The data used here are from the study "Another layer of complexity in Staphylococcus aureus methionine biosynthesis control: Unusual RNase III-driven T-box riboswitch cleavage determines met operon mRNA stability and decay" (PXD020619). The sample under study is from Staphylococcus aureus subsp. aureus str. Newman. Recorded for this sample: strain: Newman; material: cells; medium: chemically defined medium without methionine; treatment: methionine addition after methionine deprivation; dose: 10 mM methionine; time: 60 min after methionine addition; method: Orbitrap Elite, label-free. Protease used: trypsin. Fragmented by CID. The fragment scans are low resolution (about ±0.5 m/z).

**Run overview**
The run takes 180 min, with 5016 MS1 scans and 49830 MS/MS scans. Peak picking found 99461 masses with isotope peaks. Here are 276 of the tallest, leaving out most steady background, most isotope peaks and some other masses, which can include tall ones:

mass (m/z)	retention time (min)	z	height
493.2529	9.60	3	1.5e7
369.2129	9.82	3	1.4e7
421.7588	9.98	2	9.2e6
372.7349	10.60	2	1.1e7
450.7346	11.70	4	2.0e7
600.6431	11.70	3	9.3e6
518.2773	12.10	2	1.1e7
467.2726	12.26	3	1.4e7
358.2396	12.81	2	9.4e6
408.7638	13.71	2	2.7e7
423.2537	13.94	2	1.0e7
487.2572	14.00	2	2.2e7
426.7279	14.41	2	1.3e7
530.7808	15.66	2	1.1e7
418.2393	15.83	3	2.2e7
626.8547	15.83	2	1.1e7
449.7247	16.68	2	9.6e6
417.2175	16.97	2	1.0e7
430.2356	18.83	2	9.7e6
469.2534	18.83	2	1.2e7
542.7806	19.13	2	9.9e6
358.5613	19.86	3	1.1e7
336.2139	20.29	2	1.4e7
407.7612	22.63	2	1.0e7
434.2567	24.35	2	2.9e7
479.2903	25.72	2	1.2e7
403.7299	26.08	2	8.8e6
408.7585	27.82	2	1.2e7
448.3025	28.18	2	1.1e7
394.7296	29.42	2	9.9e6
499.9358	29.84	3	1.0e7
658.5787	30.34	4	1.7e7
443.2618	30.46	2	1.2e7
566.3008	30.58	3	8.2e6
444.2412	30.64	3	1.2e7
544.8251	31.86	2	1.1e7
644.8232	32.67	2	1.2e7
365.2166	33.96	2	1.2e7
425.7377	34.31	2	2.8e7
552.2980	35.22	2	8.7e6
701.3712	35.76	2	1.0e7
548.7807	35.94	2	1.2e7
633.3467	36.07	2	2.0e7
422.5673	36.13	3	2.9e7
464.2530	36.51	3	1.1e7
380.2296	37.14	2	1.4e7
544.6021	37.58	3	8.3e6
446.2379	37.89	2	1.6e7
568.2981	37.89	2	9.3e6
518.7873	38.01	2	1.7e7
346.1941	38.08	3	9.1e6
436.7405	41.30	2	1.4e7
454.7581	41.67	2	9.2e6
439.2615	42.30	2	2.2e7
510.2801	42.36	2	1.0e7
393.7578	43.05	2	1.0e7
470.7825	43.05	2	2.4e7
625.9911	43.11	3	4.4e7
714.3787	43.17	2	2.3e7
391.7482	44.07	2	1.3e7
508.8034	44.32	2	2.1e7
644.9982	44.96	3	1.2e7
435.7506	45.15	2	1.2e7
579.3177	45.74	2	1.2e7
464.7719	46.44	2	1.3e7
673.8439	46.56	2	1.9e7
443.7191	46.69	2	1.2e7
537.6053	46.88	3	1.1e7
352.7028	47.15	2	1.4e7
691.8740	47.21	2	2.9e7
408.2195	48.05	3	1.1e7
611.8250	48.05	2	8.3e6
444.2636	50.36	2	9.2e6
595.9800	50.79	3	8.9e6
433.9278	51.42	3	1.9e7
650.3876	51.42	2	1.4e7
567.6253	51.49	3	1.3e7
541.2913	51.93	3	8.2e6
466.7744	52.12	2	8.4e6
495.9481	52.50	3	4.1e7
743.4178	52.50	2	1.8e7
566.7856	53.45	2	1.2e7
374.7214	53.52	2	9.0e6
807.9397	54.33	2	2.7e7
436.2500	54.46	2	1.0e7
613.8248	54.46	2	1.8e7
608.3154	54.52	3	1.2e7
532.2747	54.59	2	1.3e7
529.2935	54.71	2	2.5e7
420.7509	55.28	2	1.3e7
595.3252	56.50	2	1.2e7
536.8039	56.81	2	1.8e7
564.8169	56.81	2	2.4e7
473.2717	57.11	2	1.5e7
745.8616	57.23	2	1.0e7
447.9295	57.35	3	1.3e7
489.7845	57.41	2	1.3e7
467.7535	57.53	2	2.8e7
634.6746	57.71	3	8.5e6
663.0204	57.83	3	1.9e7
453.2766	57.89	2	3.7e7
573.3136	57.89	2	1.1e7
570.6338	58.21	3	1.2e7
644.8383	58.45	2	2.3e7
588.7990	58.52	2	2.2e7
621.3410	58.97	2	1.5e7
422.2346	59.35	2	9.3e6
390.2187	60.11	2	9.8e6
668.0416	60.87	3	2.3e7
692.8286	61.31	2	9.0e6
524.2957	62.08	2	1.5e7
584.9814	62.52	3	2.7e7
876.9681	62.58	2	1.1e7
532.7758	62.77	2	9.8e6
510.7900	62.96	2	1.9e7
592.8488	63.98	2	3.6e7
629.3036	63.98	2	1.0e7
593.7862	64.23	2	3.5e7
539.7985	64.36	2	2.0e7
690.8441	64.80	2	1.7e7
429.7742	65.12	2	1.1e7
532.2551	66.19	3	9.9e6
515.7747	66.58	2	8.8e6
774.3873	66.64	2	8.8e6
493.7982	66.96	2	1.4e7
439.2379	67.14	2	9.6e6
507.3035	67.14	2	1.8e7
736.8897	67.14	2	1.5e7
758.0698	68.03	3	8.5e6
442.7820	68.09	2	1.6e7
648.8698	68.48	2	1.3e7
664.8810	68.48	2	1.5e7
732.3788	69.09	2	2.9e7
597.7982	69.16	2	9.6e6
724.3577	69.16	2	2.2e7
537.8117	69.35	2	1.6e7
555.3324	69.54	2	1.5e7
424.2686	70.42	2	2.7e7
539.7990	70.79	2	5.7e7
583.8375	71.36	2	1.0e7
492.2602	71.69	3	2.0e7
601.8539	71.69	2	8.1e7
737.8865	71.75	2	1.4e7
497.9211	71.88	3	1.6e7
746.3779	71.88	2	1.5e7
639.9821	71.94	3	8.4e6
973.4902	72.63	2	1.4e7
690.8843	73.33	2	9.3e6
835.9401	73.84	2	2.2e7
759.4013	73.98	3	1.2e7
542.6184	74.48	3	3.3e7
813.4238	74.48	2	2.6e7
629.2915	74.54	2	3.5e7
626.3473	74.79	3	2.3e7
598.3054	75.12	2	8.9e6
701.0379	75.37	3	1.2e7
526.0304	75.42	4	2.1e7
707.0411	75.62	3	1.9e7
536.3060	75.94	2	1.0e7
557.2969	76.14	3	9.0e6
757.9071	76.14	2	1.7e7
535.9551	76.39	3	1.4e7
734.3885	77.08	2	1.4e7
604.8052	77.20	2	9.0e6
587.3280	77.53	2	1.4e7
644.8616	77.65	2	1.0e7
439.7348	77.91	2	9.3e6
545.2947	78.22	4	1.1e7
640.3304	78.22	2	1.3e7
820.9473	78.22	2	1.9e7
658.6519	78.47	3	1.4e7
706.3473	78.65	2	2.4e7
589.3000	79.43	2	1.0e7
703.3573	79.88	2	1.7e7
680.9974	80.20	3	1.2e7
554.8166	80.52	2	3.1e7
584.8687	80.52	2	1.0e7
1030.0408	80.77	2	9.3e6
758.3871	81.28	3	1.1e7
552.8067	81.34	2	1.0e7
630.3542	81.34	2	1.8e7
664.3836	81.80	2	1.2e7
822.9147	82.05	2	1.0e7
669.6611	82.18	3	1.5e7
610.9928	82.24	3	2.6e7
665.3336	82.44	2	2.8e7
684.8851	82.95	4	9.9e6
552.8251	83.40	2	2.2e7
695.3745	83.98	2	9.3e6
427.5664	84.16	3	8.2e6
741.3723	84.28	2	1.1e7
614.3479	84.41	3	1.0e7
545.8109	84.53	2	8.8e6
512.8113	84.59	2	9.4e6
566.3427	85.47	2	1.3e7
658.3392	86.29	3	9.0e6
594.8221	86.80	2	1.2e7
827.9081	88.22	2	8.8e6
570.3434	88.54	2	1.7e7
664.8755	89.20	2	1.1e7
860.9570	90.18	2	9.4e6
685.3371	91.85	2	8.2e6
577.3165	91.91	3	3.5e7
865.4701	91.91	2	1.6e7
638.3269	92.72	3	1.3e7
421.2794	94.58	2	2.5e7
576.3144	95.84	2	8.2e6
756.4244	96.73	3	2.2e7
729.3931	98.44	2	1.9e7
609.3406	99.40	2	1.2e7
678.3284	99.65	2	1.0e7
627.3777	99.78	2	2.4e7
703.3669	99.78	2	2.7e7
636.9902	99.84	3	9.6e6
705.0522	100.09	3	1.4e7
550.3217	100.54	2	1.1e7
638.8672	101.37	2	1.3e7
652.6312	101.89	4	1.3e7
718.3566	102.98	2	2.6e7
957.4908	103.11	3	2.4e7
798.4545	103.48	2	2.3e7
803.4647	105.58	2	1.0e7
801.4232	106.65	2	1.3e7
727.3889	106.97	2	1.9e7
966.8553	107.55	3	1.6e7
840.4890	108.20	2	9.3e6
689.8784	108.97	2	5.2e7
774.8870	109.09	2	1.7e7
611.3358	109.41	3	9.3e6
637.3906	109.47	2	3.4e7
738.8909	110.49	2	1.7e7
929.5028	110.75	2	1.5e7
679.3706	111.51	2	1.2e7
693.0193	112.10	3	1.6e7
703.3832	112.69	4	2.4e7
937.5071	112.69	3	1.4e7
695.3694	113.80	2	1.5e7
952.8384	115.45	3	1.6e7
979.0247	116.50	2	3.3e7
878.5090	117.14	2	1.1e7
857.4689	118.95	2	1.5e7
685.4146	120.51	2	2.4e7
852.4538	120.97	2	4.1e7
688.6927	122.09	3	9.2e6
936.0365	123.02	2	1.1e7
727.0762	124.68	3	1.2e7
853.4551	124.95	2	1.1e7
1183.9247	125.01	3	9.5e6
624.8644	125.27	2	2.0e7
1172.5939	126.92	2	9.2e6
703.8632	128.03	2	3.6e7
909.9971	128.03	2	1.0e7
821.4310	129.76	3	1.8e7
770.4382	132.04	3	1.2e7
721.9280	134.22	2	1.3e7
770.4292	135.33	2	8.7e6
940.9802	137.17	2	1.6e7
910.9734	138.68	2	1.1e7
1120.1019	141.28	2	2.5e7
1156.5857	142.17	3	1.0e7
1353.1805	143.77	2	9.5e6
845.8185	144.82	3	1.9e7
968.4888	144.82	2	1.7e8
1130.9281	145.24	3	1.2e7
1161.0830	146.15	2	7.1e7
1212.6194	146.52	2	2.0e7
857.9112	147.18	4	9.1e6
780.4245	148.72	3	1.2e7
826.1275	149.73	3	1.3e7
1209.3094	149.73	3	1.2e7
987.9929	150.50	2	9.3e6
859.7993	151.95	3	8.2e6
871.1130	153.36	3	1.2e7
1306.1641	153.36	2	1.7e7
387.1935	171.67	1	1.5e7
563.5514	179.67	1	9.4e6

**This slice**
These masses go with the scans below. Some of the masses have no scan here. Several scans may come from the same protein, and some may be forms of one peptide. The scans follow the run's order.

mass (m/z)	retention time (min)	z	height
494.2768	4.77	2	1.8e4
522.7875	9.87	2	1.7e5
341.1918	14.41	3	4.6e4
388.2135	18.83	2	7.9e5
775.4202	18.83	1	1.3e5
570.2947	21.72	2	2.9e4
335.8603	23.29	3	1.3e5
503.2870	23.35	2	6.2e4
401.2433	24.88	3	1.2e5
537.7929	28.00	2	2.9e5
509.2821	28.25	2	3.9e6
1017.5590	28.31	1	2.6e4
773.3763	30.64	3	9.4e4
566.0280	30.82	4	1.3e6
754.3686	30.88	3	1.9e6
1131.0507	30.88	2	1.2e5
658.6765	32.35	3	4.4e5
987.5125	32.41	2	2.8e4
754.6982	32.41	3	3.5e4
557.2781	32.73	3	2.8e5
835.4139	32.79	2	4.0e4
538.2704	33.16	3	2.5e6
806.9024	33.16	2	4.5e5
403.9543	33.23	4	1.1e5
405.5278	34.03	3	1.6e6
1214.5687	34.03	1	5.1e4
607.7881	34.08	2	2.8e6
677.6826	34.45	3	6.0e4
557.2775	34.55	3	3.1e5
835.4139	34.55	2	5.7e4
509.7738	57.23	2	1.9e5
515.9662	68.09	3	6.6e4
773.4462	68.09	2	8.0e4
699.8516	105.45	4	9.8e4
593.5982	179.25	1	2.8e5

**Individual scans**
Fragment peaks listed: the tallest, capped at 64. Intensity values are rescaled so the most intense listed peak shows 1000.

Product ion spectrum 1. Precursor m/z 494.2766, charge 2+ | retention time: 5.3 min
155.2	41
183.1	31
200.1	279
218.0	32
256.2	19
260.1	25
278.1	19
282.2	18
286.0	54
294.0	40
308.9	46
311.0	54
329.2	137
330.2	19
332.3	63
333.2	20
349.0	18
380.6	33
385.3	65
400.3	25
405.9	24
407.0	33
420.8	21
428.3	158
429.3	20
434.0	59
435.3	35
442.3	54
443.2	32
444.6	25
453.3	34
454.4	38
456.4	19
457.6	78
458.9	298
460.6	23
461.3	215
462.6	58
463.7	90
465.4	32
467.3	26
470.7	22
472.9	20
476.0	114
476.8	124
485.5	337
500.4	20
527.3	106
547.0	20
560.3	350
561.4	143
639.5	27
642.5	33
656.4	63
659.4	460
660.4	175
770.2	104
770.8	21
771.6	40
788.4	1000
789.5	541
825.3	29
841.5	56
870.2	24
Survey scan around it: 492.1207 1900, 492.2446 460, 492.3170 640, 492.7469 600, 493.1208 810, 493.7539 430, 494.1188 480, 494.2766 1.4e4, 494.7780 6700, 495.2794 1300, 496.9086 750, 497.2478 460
Fragment matches: 332.3 y3 +NAK; 461.3 y4 +E; 560.3 y5 +V; 659.4 y6 +V; 788.4 y7 +E; 458.9 y8(2+) +K; 200.1 b2 +AK; 329.2 b3 +E; 428.3 b4 +V; 527.3 b5 +V; 656.4 b6 +E; 841.5 b8 +NA; 183.1 b2-NH3; 485.5 precursor-H2O(2+); 429.3 b4 M+1; 561.4 y5 M+1; 660.4 y6 M+1; 789.5 y7 M+1
Top hit: AKEVVENAK
P(correct): 99%
Other contenders: nothing close

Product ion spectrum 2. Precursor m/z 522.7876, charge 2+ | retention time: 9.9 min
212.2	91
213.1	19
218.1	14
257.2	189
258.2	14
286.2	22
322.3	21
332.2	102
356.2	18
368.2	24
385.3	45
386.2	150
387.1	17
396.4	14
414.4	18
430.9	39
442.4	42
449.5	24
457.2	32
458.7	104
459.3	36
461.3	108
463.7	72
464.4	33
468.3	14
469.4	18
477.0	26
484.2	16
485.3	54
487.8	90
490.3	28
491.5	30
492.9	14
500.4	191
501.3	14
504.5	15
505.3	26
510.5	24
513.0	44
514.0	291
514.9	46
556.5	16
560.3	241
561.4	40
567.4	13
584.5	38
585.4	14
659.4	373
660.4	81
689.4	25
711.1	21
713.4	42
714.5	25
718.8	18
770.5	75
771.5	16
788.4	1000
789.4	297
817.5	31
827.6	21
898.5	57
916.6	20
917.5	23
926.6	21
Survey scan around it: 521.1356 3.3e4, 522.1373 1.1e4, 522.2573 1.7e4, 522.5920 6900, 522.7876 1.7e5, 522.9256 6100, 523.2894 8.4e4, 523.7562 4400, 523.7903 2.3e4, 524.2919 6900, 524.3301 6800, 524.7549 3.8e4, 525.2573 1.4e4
Compared with scan 1, the neutral mass is about 57.02 Da heavier. The peaks in common include that scan's y3, y4, y5, y6, y7 and y8(2+). Shifted by that mass: scan 1's b2 to 257.2, b3 to 386.2, b4 to 485.3, b5 to 584.5, b6 to 713.4.
Fragment matches: 332.2 y3 +NAK; 461.3 y4 +E; 560.3 y5 +V; 659.4 y6 +V; 788.4 y7 +E; 458.7 y8(2+) +K; 257.2 b2 +(cam)-AK; 386.2 b3 +E; 485.3 b4 +V; 584.5 b5 +V; 713.4 b6 +E; 827.6 b7 +N; 770.5 y7-H2O; 368.2 b3-H2O; 514.0 precursor-H2O(2+); 387.1 b3 M+1; 561.4 y5 M+1; 585.4 b5 M+1; 660.4 y6 M+1; 714.5 b6 M+1; 789.4 y7 M+1
Top hit: (cam)-AKEVVENAK
P(correct): 75%
Other contenders: AK(cam)EVVENAK (prob. 5%); none of these (prob. 20%)

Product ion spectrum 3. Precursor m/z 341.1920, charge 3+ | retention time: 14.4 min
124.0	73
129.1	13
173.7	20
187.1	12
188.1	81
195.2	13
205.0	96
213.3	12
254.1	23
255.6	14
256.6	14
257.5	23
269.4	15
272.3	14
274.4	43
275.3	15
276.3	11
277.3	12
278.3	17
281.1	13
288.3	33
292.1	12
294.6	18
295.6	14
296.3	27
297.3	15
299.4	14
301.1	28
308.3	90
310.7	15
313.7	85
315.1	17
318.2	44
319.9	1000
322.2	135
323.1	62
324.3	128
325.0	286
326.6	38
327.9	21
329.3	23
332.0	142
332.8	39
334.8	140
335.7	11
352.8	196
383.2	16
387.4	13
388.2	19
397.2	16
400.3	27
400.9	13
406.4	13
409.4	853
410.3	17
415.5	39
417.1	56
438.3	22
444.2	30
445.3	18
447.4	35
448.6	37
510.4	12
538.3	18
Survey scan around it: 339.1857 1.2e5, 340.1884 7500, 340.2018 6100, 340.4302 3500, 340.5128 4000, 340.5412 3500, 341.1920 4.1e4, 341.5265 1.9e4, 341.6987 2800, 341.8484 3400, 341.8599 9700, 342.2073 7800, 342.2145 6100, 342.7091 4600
Fragment matches: 324.3 y5(2+); 352.8 y6(2+) +G; 409.4 y7(2+) +I; 322.2 y8(3+) +M(ox); 205.0 b2 +GM(ox); 318.2 b3 +I; 188.1 b4(2+) +G; 438.3 b8(2+)
Top hit: GM(ox)IGHLHLK
P(correct): 99%
Other contenders: nothing close

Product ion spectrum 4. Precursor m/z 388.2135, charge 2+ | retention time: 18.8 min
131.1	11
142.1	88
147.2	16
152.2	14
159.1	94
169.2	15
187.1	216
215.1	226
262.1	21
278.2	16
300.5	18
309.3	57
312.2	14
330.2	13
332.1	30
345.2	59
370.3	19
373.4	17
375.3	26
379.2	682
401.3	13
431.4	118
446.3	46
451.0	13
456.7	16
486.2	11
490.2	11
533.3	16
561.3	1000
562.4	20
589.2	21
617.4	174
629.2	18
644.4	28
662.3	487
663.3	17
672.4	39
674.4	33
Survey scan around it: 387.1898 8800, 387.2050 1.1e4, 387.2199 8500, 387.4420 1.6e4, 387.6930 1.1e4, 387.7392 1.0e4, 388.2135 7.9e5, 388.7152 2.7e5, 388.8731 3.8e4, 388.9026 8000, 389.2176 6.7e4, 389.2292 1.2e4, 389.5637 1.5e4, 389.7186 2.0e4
Fragment matches: 262.1 y2 +DK; 375.3 y3 +I; 446.3 y4 +A; 561.3 y5 +D; 662.3 y6 +T; 215.1 b2 +IT; 644.4 y6-H2O; 187.1 a2; 379.2 precursor-H2O(2+); 562.4 y5 M+1; 663.3 y6 M+1
Top hit: ITDAIDK
P(correct): 99%
Other contenders: nothing close

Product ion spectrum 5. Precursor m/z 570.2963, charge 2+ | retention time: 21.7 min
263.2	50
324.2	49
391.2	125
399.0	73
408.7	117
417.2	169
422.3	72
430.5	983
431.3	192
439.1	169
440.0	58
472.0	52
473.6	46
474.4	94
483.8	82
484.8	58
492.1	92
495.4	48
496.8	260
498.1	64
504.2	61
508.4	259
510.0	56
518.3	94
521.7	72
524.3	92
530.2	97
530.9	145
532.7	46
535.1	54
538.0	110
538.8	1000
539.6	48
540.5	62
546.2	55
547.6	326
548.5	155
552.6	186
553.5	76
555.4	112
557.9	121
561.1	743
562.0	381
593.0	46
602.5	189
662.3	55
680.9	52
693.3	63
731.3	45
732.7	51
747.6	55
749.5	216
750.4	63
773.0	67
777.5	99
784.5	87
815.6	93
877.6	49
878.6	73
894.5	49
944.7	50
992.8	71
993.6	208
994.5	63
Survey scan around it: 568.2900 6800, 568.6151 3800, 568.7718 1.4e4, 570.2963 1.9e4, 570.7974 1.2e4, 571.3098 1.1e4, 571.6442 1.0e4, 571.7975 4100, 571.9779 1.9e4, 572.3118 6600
Fragment matches: 417.2 y4; 602.5 y5 +K(cam); 749.5 y6 +F; 496.8 y8(2+) +DQ; 263.2 b2 +FD; 391.2 b3 +Q; 894.5 b7; 993.6 b8 +V; 561.1 precursor-H2O(2+); 750.4 y6 M+1; 994.5 b8 M+1
Top hit: FDQFK(cam)GNVK
P(correct): 70%
Other contenders: none of these (prob. 30%)

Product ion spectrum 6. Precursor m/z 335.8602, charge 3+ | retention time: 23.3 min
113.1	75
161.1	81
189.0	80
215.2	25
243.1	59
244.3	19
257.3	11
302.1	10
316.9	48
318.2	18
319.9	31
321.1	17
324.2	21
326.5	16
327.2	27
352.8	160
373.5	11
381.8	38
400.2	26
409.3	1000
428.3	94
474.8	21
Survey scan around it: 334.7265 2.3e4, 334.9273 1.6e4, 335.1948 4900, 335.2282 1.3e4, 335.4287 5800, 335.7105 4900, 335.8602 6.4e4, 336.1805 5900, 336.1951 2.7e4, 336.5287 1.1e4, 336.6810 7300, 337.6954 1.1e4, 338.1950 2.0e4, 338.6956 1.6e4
Relative to scan 3, this peptide measures about 16.00 Da lighter. The peaks in common include scan 3's y5(2+), y6(2+) and y7(2+). Moved by the same mass: scan 3's b2 to 189.0.
Fragment matches: 324.2 y5(2+); 352.8 y6(2+) +G; 409.3 y7(2+) +I; 474.8 y8(2+) +M; 189.0 b2 +GM; 243.1 y2-NH3; 161.1 a2
Top hit: GMIGHLHLK
P(correct): 99%
Other contenders: nothing close

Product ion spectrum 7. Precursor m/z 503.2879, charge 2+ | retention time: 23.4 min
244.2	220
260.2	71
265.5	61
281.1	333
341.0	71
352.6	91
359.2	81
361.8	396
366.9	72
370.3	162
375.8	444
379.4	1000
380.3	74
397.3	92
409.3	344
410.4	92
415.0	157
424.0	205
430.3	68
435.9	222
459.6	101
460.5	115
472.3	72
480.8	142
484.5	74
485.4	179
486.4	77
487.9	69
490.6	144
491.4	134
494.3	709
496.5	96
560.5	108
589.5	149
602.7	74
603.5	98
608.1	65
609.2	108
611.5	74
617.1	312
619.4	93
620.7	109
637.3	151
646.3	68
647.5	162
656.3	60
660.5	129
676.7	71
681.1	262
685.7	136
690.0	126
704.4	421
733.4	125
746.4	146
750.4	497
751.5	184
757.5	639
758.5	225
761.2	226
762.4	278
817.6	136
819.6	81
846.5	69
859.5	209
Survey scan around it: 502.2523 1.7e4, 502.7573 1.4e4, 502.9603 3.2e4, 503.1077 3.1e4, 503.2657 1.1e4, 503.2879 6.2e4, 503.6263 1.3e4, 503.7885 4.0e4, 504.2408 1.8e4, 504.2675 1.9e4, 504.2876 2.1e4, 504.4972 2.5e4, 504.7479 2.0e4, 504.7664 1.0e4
Fragment matches: 260.2 y2 +LK; 397.3 y3 +H; 647.5 y5 +HL; 704.4 y6 +G; 817.6 y7 +I; 409.3 y7(2+); 359.2 b4; 609.2 b6 +HL; 746.4 b7 +H; 859.5 b8 +L; 379.4 y3-H2O; 494.3 precursor-H2O(2+)
Top hit: GMIGHLHLK
P(correct): 99%
Other contenders: nothing close

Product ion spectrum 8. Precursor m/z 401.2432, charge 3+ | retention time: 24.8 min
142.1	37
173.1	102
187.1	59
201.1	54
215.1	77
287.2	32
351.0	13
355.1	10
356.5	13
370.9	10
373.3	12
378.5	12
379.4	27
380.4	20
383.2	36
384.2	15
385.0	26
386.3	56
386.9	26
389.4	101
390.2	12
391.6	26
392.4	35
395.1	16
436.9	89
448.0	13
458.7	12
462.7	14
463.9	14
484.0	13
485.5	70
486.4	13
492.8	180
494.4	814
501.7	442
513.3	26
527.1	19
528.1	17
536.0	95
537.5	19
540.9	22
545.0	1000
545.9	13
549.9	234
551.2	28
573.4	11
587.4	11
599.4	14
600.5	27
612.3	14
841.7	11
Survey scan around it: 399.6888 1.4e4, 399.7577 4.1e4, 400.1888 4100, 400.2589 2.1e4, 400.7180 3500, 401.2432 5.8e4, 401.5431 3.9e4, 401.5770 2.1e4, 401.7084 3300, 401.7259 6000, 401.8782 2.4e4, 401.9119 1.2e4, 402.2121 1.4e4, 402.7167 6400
Fragment matches: 287.2 y4(2+); 436.9 y7(2+) +AID; 494.4 y8(2+) +D; 545.0 y9(2+) +T; 215.1 b2 +IT; 379.4 b7(2+); 392.4 y6-H2O(2+); 485.5 y8-H2O(2+); 536.0 y9-H2O(2+); 383.2 b4-H2O; 187.1 a2
Top hit: ITDAIDKLK(cam)K
P(correct): 35%
Other contenders: ITDAIDK(cam)LKK (prob. 35%); none of these (prob. 30%)

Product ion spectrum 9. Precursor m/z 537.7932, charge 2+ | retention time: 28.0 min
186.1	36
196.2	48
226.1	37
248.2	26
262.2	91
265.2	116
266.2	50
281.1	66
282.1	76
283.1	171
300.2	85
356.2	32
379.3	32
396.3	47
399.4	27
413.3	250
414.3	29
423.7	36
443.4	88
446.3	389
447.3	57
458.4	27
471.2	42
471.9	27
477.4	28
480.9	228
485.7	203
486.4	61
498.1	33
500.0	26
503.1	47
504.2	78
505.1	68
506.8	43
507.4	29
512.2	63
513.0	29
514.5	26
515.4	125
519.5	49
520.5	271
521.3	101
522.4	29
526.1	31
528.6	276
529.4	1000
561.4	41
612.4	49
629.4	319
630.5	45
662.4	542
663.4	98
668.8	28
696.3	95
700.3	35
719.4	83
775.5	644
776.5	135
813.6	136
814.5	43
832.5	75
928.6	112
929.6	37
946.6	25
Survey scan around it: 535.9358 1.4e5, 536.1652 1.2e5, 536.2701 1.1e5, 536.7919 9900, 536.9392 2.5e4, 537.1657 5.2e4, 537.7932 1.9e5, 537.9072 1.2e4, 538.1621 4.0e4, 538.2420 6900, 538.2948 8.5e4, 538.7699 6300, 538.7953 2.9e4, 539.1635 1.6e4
Compared with scan 4, this peptide measures about 299.16 Da heavier. The peaks in common include that scan's y2, y4, y5 and y6. Shifted by that mass: scan 4's b2 to 514.5 (b4 here).
Fragment matches: 262.2 y2 +DK; 446.3 y4 +AI; 561.4 y5 +D; 662.4 y6 +T; 775.5 y7 +I; 480.9 y8(2+) +K(cam); 300.2 b2 +NK(cam); 413.3 b3 +I; 514.5 b4 +T; 629.4 b5 +D; 700.3 b6 +A; 813.6 b7 +I; 928.6 b8 +D; 283.1 b2-NH3; 396.3 b3-NH3; 612.4 b5-NH3; 414.3 b3 M+1; 447.3 y4 M+1; 630.5 b5 M+1; 663.4 y6 M+1; 776.5 y7 M+1; 814.5 b7 M+1; 929.6 b8 M+1
Top hit: NK(cam)ITDAIDK
P(correct): 55%
Other contenders: (cam)-NKITDAIDK (prob. 20%); none of these (prob. 25%)

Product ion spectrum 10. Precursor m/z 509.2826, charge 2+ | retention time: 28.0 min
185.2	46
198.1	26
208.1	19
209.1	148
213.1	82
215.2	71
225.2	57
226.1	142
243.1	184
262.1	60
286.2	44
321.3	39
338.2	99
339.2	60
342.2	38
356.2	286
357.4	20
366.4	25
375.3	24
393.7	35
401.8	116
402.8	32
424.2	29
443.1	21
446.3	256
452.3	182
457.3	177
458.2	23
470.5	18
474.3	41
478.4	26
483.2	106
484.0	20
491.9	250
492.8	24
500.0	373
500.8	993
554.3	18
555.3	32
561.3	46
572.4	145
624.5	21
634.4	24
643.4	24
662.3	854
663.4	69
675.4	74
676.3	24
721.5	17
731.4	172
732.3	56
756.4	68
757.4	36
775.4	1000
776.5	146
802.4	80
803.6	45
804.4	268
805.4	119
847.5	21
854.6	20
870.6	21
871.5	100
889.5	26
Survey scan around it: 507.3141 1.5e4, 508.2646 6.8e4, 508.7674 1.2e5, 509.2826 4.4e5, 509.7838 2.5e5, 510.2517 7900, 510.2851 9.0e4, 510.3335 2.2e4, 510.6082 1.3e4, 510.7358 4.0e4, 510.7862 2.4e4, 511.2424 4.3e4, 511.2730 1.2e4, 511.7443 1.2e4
Against scan 4, the neutral mass is about 242.14 Da heavier. Recurring here: that scan's y2, y3, y4, y5 and y6. Shifted by that mass: that scan's b2 to 457.3 (b4 here).
Fragment matches: 262.1 y2 +DK; 375.3 y3 +I; 446.3 y4 +A; 561.3 y5 +D; 662.3 y6 +T; 775.4 y7 +I; 452.3 y8(2+) +K; 243.1 b2 +NK; 356.2 b3 +I; 457.3 b4 +T; 572.4 b5 +D; 643.4 b6 +A; 756.4 b7 +I; 871.5 b8 +D; 225.2 b2-H2O; 226.1 b2-NH3; 338.2 b3-H2O; 554.3 b5-H2O; 555.3 b5-NH3; 215.2 a2; 500.0 precursor-H2O(2+); 357.4 b3 M+1; 458.2 b4 M+1; 663.4 y6 M+1; 776.5 y7 M+1
Top hit: NKITDAIDK
P(correct): 99%
Other contenders: nothing close

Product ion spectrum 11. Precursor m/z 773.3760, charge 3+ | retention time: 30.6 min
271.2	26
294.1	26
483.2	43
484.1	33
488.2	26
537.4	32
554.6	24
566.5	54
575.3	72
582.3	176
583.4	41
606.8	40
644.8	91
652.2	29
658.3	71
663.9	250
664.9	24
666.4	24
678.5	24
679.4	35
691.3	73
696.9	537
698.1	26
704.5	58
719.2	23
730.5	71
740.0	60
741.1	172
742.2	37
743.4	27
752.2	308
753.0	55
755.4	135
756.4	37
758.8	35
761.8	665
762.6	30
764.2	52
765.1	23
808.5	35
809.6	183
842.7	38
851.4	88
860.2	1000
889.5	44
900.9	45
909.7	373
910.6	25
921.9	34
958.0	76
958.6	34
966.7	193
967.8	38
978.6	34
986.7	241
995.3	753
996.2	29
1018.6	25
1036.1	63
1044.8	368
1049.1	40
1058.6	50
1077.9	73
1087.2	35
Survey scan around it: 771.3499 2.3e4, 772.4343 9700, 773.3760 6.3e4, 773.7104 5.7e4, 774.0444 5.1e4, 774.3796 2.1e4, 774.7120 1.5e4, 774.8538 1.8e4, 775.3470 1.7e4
Fragment matches: 575.3 y5; 704.5 y6 +E; 889.5 y7 +K(cam); 1018.6 y8 +E; 752.2 y12(2+); 809.6 y13(2+) +D; 860.2 y14(2+) +T; 909.7 y15(2+) +V; 966.7 y16(2+) +N; 644.8 y16(3+); 995.3 y17(2+) +G; 663.9 y17(3+); 1044.8 y18(2+) +V; 696.9 y18(3+); 1058.6 b10; 483.2 b5-H2O; 582.3 b6-H2O or b15(3+); 851.4 y14-NH3(2+) or y14-H2O(2+)
Top hit: ETVGNVTDNKELEK(cam)EGQQDK
P(correct): 50%
Other contenders: ETVGNVTDNKELEKE(cam)GQQDK (prob. 10%); none of these (prob. 40%)

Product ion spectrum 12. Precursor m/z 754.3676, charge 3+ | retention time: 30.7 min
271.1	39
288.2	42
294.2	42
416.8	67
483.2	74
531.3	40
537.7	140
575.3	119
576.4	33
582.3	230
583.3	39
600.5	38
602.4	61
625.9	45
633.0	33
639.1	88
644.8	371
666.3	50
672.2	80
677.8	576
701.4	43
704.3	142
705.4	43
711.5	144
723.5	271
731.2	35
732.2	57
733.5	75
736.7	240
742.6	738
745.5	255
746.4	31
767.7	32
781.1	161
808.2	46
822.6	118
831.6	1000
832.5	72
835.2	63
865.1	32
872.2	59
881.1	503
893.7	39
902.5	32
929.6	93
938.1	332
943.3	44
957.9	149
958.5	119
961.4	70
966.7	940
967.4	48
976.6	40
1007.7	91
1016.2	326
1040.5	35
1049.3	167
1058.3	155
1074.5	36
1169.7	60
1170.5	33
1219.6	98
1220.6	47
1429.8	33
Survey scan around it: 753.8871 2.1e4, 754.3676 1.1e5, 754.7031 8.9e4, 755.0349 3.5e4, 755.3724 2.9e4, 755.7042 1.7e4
Fragment matches: 575.3 y5; 288.2 y5(2+); 704.3 y6 +E; 416.8 y7(2+) +K; 961.4 y8 +E; 1074.5 y9 +L; 537.7 y9(2+); 602.4 y10(2+) +E; 666.3 y11(2+) +K; 723.5 y12(2+) +N; 781.1 y13(2+) +D; 831.6 y14(2+) +T; 881.1 y15(2+) +V; 938.1 y16(2+) +N; 966.7 y17(2+) +G; 644.8 y17(3+); 1016.2 y18(2+) +V; 677.8 y18(3+); 711.5 y19(3+) +T; 701.4 b7; 1429.8 b13; 822.6 y14-H2O(2+); 483.2 b5-H2O; 1040.5 b10-H2O; 1049.3 b19-H2O(2+); 582.3 b6-H2O or b16(3+); 957.9 y17-H2O(2+) or y17-NH3(2+); 576.4 y5 M+1; 705.4 y6 M+1
Top hit: ETVGNVTDNKELEKEGQQDK
P(correct): 99%
Other contenders: nothing close

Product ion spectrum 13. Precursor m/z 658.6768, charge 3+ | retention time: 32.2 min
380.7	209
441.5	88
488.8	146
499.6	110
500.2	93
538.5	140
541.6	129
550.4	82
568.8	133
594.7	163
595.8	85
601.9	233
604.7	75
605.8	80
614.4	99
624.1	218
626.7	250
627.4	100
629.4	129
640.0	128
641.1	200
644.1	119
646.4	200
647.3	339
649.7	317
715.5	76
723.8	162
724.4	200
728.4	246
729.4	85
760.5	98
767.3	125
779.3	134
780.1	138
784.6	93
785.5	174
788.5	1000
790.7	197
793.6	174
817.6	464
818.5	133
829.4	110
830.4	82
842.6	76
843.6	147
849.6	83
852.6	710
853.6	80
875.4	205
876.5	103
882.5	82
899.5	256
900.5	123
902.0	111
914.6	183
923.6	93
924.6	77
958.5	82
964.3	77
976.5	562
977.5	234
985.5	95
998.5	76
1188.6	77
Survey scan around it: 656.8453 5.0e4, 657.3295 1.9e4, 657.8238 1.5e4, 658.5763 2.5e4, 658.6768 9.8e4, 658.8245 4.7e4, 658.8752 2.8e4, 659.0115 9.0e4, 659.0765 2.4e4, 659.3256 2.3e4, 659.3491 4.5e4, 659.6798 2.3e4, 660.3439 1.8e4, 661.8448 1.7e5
Fragment matches: 646.4 y5; 760.5 y6 +N; 380.7 y6(2+); 875.4 y7 +D; 976.5 y8 +T; 488.8 y8(2+); 538.5 y9(2+) +V; 624.1 y11(2+) +GN; 723.8 y13(2+) +TV; 788.5 y14(2+) +E; 852.6 y15(2+) +K; 902.0 y16(2+) +V; 629.4 b6; 728.4 b7 +V; 785.5 b8 +G; 899.5 b9 +N; 998.5 b10 +V; 550.4 b11(2+) +T; 793.6 b15(2+); 914.6 b17(2+) +LE; 958.5 y8-H2O; 729.4 b7 M+1; 876.5 y7 M+1; 900.5 b9 M+1; 977.5 y8 M+1
Top hit: GNVKETVGNVTDNKELEK
P(correct): 99%
Other contenders: nothing close

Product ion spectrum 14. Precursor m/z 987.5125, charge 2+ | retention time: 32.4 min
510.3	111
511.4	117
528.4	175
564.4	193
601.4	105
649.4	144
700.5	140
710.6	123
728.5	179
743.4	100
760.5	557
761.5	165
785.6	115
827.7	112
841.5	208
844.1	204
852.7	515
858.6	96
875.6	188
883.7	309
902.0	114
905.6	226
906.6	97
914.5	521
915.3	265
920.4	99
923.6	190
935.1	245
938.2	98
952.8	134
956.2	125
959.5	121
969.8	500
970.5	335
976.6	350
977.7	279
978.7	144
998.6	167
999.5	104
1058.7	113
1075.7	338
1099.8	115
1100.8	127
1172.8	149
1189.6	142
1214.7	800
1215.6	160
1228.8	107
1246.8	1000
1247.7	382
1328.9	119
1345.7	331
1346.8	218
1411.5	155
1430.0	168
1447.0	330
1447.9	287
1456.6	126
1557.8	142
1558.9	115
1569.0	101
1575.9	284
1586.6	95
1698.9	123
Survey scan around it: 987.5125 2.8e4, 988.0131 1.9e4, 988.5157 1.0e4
Same neutral mass as scan 13, in a different charge state and at about the same time. The peaks in common include that scan's b8, b10, b17(2+), y6, y7, y8, y15(2+) and y16(2+).
Fragment matches: 760.5 y6; 875.6 y7 +D; 976.6 y8 +T; 1075.7 y9 +V; 1189.6 y10 +N; 1246.8 y11 +G; 1345.7 y12 +V; 1447.0 y13 +T; 1575.9 y14 +E; 852.7 y15(2+) +K; 902.0 y16(2+) +V; 528.4 b5; 728.5 b7 +TV; 785.6 b8 +G; 998.6 b10 +NV; 1099.8 b11 +T; 1214.7 b12 +D; 1698.9 b16; 914.5 b17(2+) +E; 743.4 y6-NH3; 1058.7 y9-NH3; 1228.8 y11-H2O; 510.3 b5-H2O; 511.4 b5-NH3; 710.6 b7-H2O; 1569.0 b15-NH3; 601.4 a6; 700.5 a7; 959.5 y8-NH3 or y17(2+); 1557.8 y14-H2O or a15; 761.5 y6 M+1; 977.7 y8 M+1; 999.5 b10 M+1; 1215.6 b12 M+1; 1247.7 y11 M+1; 1346.8 y12 M+1; 1447.9 y13 M+1
Top hit: GNVKETVGNVTDNKELEK
P(correct): 99%
Other contenders: nothing close

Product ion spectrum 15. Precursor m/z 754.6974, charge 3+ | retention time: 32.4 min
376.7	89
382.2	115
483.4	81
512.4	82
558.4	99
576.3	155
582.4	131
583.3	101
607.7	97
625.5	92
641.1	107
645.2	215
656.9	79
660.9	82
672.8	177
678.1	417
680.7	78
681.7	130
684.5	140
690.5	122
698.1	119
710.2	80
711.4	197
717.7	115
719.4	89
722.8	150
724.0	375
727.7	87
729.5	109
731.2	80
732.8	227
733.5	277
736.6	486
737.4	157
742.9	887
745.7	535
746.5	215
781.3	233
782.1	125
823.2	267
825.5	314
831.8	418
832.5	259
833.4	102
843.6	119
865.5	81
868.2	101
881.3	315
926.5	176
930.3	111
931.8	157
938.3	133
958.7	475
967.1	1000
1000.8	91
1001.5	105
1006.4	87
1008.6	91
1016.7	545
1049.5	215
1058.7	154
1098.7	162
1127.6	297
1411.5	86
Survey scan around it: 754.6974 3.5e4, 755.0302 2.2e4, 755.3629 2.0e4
Fragment matches: 576.3 y5; 724.0 y12(2+); 781.3 y13(2+) +D; 831.8 y14(2+) +T; 881.3 y15(2+) +V; 938.3 y16(2+) +N; 967.1 y17(2+) +G; 645.2 y17(3+); 1016.7 y18(2+) +V; 678.1 y18(3+); 930.3 b9
Top hit: ETVGNVTDNKELEKEGQQ(deam)DK
P(correct): 45%
Other contenders: ETVGNVTDNKELEKEGQ(deam)QDK (prob. 35%); ETVGNVTDN(deam)KELEKEGQQDK (prob. 15%)

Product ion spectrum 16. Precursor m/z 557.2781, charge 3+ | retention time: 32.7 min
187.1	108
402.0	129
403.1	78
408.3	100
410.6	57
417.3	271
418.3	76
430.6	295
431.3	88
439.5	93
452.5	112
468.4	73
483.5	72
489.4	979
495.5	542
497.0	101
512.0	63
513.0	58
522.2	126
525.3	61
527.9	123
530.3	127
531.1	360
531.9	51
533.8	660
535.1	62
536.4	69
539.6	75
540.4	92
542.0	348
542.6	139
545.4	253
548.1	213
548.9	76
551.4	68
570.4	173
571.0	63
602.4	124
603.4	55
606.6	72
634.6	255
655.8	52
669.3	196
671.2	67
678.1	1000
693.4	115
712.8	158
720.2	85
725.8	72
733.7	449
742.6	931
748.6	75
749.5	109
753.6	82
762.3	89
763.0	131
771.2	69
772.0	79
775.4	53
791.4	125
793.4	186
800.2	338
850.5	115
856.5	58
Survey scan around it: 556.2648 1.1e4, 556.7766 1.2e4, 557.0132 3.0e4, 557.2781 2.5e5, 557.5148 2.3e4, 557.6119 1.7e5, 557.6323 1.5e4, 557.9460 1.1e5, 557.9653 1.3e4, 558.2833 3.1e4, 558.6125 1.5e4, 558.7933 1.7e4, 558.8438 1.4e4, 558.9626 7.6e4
Fragment matches: 417.3 y4; 602.4 y5 +K(cam); 749.5 y6 +F; 439.5 y7(2+) +Q; 497.0 y8(2+) +D; 570.4 y9(2+) +F; 634.6 y10(2+) +K; 678.1 y11(2+) +S; 742.6 y12(2+) +E; 495.5 y12(3+); 800.2 y13(2+) +D; 533.8 y13(3+); 187.1 b2 +AD; 531.1 b5 +ESK; 793.4 b7 +FD; 655.8 b11(2+); 712.8 b12(2+) +N; 762.3 b13(2+) +V; 775.4 b7-H2O; 753.6 b13-H2O(2+); 452.5 b8-H2O(2+) or y11(3+); 551.4 precursor-H2O(3+); 418.3 y4 M+1; 603.4 y5 M+1
Top hit: ADESKFDQFK(cam)GNVK
P(correct): 55%
Other contenders: ADESK(cam)FDQFKGNVK (prob. 30%); none of these (prob. 15%)

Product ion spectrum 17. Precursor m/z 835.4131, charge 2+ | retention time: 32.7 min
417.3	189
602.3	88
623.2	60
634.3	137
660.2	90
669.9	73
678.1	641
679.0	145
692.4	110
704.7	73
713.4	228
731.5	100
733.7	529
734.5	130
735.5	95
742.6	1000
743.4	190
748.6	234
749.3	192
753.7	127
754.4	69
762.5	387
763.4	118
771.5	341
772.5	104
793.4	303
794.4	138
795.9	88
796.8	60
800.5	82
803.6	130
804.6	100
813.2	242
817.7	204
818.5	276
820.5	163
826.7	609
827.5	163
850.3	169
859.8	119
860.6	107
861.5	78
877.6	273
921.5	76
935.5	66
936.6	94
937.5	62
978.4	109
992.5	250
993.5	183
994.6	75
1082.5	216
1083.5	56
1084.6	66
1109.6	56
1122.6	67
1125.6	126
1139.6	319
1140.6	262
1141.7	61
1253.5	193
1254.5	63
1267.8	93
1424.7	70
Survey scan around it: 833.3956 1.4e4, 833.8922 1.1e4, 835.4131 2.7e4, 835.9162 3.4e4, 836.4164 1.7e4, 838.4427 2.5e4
Fragment matches: 417.3 y4; 602.3 y5 +K(cam); 877.6 y7 +QF; 992.5 y8 +D; 1139.6 y9 +F; 1267.8 y10 +K; 634.3 y10(2+); 742.6 y12(2+) +ES; 793.4 b7; 921.5 b8 +Q; 1253.5 b10 +FK(cam); 1424.7 b12 +GN; 762.5 b13(2+) +V; 731.5 y6-H2O; 1122.6 y9-NH3; 733.7 y12-H2O(2+); 660.2 b6-H2O; 678.1 b6 or y11(2+); 826.7 precursor-H2O(2+); 794.4 b7 M+1; 993.5 y8 M+1; 1140.6 y9 M+1; 1254.5 b10 M+1
Top hit: ADESKFDQFK(cam)GNVK
P(correct): 60%
Other contenders: ADESKFD(cam)QFKGNVK (prob. 5%); none of these (prob. 35%)

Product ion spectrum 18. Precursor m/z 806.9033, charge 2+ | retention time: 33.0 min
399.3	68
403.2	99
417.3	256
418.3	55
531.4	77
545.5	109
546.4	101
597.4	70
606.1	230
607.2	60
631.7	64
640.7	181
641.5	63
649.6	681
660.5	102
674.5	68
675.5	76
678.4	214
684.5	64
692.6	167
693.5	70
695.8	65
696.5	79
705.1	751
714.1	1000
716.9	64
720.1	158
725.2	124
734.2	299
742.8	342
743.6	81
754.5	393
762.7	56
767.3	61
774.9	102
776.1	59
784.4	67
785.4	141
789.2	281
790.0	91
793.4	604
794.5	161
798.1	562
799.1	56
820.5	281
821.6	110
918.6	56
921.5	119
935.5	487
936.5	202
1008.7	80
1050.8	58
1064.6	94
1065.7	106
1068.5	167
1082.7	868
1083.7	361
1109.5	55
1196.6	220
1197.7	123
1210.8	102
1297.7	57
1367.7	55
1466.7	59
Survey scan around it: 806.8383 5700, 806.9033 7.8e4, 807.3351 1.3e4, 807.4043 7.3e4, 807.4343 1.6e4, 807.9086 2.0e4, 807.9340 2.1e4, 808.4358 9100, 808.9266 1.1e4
Fragment matches: 417.3 y4; 545.5 y5 +K; 692.6 y6 +F; 820.5 y7 +Q; 935.5 y8 +D; 1082.7 y9 +F; 1210.8 y10 +K; 606.1 y10(2+); 1297.7 y11 +S; 649.6 y11(2+); 714.1 y12(2+) +E; 403.2 b4; 531.4 b5 +K; 678.4 b6 +F; 793.4 b7 +D; 921.5 b8 +Q; 1068.5 b9 +F; 1196.6 b10 +K; 1367.7 b12 +GN; 684.5 b12(2+); 1466.7 b13 +V; 734.2 b13(2+); 399.3 y4-H2O; 674.5 y6-H2O; 675.5 y6-NH3; 918.6 y8-NH3; 1064.6 y9-H2O; 1065.7 y9-NH3; 705.1 y12-H2O(2+); 660.5 b6-H2O; 798.1 precursor-H2O(2+); 418.3 y4 M+1; 693.5 y6 M+1; 794.5 b7 M+1; 821.6 y7 M+1; 936.5 y8 M+1; 1083.7 y9 M+1; 1197.7 b10 M+1
Top hit: ADESKFDQFKGNVK
P(correct): 99%
Other contenders: nothing close

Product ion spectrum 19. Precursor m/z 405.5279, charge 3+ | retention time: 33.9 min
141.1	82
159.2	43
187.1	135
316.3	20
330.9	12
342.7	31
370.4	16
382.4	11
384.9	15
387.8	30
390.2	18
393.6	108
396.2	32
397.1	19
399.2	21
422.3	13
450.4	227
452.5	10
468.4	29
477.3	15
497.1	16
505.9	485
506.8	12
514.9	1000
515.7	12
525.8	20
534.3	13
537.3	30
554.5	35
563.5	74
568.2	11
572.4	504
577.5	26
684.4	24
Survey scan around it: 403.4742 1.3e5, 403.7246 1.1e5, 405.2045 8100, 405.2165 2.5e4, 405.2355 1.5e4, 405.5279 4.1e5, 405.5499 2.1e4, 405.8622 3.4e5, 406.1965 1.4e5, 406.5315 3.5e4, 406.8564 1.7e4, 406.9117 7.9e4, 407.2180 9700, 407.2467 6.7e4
Relative to scan 18, the neutral mass is about 398.23 Da lighter. Shifted by that mass, divided by the ion's charge: that scan's y8 to 537.3 (y4 here), y9 to 684.4 (y5 here), y11(2+) to 450.4 (y7(2+) here), y12(2+) to 514.9 (y8(2+) here).
Fragment matches: 537.3 y4; 684.4 y5 +F; 342.7 y5(2+); 450.4 y7(2+) +SK; 514.9 y8(2+) +E; 572.4 y9(2+) +D; 187.1 b2 +AD; 505.9 y8-H2O(2+); 563.5 y9-H2O(2+); 525.8 b9-H2O(2+); 159.2 a2
Top hit: ADESKFDQFK
P(correct): 99%
Other contenders: nothing close

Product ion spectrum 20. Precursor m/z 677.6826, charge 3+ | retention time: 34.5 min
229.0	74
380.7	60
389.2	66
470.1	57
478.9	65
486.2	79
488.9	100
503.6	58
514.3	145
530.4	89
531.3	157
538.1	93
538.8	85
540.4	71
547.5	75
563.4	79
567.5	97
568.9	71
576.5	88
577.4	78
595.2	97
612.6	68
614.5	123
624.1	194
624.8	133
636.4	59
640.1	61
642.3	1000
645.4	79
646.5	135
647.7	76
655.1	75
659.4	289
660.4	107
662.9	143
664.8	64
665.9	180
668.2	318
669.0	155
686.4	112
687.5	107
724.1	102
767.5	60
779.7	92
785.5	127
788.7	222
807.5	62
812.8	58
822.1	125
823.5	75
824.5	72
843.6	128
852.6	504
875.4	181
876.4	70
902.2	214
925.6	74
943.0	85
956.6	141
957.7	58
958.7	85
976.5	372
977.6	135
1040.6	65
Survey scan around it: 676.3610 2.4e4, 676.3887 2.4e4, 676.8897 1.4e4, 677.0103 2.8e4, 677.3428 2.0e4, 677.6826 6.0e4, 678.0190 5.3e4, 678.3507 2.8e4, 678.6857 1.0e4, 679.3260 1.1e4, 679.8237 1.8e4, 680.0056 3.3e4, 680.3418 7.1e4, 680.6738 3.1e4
Against scan 14, this peptide measures about 57.02 Da heavier. The peaks in common include scan 14's y7, y8, y15(2+) and y16(2+). Moved by the same mass, divided by the ion's charge: that scan's b7 to 785.5, b17(2+) to 943.0.
Fragment matches: 389.2 y3 +LEK; 646.5 y5 +KE; 875.4 y7 +DN; 976.5 y8 +T; 488.9 y8(2+); 538.8 y9(2+) +V; 624.1 y11(2+) +GN; 724.1 y13(2+) +TV; 788.7 y14(2+) +E; 852.6 y15(2+) +K; 902.2 y16(2+) +V; 686.4 b6; 785.5 b7 +V; 956.6 b9 +GN; 478.9 b9(2+); 636.4 b12(2+) +VTD; 822.1 b15(2+) +NKE; 943.0 b17(2+) +LE; 843.6 y15-H2O(2+); 767.5 b7-H2O; 647.7 y5 M+1; 876.4 y7 M+1; 957.7 b9 M+1; 977.6 y8 M+1
Top hit: (cam)-GNVKETVGNVTDNKELEK
P(correct): 70%
Other contenders: none of these (prob. 30%)

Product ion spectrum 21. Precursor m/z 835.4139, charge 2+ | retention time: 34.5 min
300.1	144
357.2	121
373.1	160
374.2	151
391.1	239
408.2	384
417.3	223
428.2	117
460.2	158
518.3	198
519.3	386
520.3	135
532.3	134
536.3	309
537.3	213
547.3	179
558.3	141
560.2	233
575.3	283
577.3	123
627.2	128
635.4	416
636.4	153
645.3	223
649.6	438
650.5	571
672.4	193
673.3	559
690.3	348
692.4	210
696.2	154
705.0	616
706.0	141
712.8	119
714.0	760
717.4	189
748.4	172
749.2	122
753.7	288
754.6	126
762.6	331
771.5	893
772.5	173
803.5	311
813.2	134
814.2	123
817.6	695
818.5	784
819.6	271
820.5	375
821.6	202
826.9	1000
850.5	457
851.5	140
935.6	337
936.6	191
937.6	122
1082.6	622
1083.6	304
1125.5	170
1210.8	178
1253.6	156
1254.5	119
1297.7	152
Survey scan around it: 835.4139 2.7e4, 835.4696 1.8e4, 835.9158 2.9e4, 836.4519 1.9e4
Relative to scan 18, this peptide measures about 57.02 Da heavier. Shared peaks include that scan's y6, y7, y8, y9, y10, y11, y11(2+) and y12(2+). Shifted by that mass: that scan's b4 to 460.2, b7 to 850.5, b9 to 1125.5, b10 to 1253.6.
Fragment matches: 417.3 y4; 692.4 y6 +FK; 820.5 y7 +Q; 935.6 y8 +D; 1082.6 y9 +F; 1210.8 y10 +K; 1297.7 y11 +S; 649.6 y11(2+); 714.0 y12(2+) +E; 771.5 y13(2+) +D; 373.1 b3 +(cam)-ADE; 460.2 b4 +S; 850.5 b7 +KFD; 1125.5 b9 +QF; 1253.6 b10 +K; 717.4 b6-H2O; 560.2 a5; 762.6 b13(2+) or y13-H2O(2+); 826.9 precursor-H2O(2+); 821.6 y7 M+1; 851.5 b7 M+1; 936.6 y8 M+1; 1083.6 y9 M+1; 1254.5 b10 M+1
Top hit: (cam)-ADESKFDQFKGNVK
P(correct): 85%
Other contenders: none of these (prob. 15%)

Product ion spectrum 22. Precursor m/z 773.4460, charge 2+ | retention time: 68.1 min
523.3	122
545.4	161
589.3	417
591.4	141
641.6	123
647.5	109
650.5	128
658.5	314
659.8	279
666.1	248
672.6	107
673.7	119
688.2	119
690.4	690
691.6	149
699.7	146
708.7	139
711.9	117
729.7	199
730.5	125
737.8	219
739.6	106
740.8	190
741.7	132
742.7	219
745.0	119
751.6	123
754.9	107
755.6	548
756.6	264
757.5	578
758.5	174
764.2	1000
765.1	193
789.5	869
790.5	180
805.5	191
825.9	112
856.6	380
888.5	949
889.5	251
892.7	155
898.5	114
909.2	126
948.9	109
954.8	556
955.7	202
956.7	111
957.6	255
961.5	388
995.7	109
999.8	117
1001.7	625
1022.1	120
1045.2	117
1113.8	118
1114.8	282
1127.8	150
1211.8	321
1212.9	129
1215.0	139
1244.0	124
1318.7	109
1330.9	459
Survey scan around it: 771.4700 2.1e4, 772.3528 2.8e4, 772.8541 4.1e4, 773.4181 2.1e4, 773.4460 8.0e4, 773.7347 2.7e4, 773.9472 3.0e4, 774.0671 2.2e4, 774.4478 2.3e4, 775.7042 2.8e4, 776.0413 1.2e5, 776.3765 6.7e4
Fragment matches: 589.3 y7; 690.4 y8 +T; 789.5 y9 +V; 888.5 y10 +V; 1001.7 y11 +L; 1114.8 y12 +L; 1330.9 y14 +SE; 666.1 y14(2+); 545.4 b5; 658.5 b6 +L; 757.5 b7 +V; 856.6 b8 +V; 957.6 b9 +T; 1127.8 b11 +GL; 739.6 b7-H2O; 764.2 precursor-H2O(2+); 691.6 y8 M+1; 758.5 b7 M+1; 790.5 y9 M+1; 889.5 y10 M+1
Top hit: SKSELLVVTGLSGAGK
P(correct): 99%
Other contenders: nothing close

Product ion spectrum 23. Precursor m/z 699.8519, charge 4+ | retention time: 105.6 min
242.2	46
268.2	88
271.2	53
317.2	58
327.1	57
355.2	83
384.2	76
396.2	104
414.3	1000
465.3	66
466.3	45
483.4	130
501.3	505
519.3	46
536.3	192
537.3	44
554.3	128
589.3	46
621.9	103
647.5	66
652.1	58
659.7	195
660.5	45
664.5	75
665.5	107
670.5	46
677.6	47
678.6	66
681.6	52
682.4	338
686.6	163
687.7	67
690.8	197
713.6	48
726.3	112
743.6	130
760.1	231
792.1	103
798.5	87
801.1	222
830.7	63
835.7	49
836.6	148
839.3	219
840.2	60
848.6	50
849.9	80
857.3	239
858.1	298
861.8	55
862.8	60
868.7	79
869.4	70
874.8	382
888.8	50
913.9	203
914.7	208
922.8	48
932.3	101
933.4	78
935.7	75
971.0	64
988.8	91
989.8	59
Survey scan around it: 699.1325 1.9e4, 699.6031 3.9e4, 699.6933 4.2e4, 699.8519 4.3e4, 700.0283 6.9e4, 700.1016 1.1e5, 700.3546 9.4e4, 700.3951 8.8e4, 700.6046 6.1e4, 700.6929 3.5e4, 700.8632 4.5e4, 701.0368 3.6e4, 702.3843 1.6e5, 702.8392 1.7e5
Fragment matches: 589.3 y5; 932.3 y18(2+); 621.9 y18(3+); 988.8 y19(2+) +L; 659.7 y19(3+); 726.3 y21(3+) +TV; 519.3 b5; 760.1 y14(2+) or y22(3+); 839.3 y16(2+) or y7; 874.8 y25(3+) or b26(3+)
Top hit: SSDDNTTVLSVGTGGHTLTLHLLEDGR picked at isotope +1
P(correct): 50%
Other contenders: none of these (prob. 50%)

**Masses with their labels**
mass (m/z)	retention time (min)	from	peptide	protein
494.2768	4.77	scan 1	AKEVVENAK	SAV1625
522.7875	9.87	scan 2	(cam)-AKEVVENAK (uncertain)	SAV1625, if the peptide is right
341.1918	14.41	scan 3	GM(ox)IGHLHLK	Bleomycin resistance protein (A0A0H3KF41)
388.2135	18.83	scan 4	ITDAIDK	SAV1625
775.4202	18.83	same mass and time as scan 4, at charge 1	ITDAIDK	SAV1625
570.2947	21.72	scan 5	FDQFK(cam)GNVK (uncertain)	SAV1625, if the peptide is right
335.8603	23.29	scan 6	GMIGHLHLK	Bleomycin resistance protein (A0A0H3KF41)
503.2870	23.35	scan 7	GMIGHLHLK	Bleomycin resistance protein (A0A0H3KF41)
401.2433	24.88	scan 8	ITDAIDKLK(cam)K (only a guess)	SAV1625, if the peptide is right
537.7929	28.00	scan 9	NK(cam)ITDAIDK (uncertain)	SAV1625, if the peptide is right
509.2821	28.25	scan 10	NKITDAIDK	SAV1625
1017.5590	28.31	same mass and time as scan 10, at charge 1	NKITDAIDK	SAV1625
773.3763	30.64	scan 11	ETVGNVTDNKELEK(cam)EGQQDK (only a guess)	SAV1625, if the peptide is right
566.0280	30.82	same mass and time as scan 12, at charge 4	ETVGNVTDNKELEKEGQQDK	SAV1625
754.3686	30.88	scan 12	ETVGNVTDNKELEKEGQQDK	SAV1625
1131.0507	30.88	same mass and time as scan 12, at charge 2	ETVGNVTDNKELEKEGQQDK	SAV1625
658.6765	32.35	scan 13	GNVKETVGNVTDNKELEK	SAV1625
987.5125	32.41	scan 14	GNVKETVGNVTDNKELEK	SAV1625
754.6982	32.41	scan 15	ETVGNVTDNKELEKEGQQ(deam)DK (site uncertain)	SAV1625
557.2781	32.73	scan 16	ADESKFDQFK(cam)GNVK (site uncertain)	SAV1625
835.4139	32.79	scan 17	ADESKFDQFK(cam)GNVK (uncertain)	SAV1625, if the peptide is right
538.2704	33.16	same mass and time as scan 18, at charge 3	ADESKFDQFKGNVK	SAV1625
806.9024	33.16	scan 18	ADESKFDQFKGNVK	SAV1625
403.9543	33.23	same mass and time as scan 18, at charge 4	ADESKFDQFKGNVK	SAV1625
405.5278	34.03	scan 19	ADESKFDQFK	SAV1625
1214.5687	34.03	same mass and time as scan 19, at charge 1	ADESKFDQFK	SAV1625
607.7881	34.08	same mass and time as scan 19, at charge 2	ADESKFDQFK	SAV1625
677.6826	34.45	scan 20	(cam)-GNVKETVGNVTDNKELEK (uncertain)	SAV1625, if the peptide is right
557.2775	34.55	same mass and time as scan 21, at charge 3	(cam)-ADESKFDQFKGNVK	SAV1625
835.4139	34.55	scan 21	(cam)-ADESKFDQFKGNVK	SAV1625
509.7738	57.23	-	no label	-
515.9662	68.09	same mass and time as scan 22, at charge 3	SKSELLVVTGLSGAGK	NWMN_0733
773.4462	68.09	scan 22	SKSELLVVTGLSGAGK	NWMN_0733
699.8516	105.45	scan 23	SSDDNTTVLSVGTGGHTLTLHLLEDGR picked at isotope +1 (uncertain)	Bleomycin resistance protein (A0A0H3KF41), if the peptide is right
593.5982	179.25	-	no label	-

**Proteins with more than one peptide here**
- Scans 1, 4, 10, 12, 13, 14, 15, 16, 18, 19 and 21: 7 peptides of UPF0337 protein SAV1625 (SAV1625, Q99TM4). These scans cover residues 2-35 and 40-57 of its 60 residues. Scans 2, 5, 8, 9, 11, 17 and 20 may belong here too.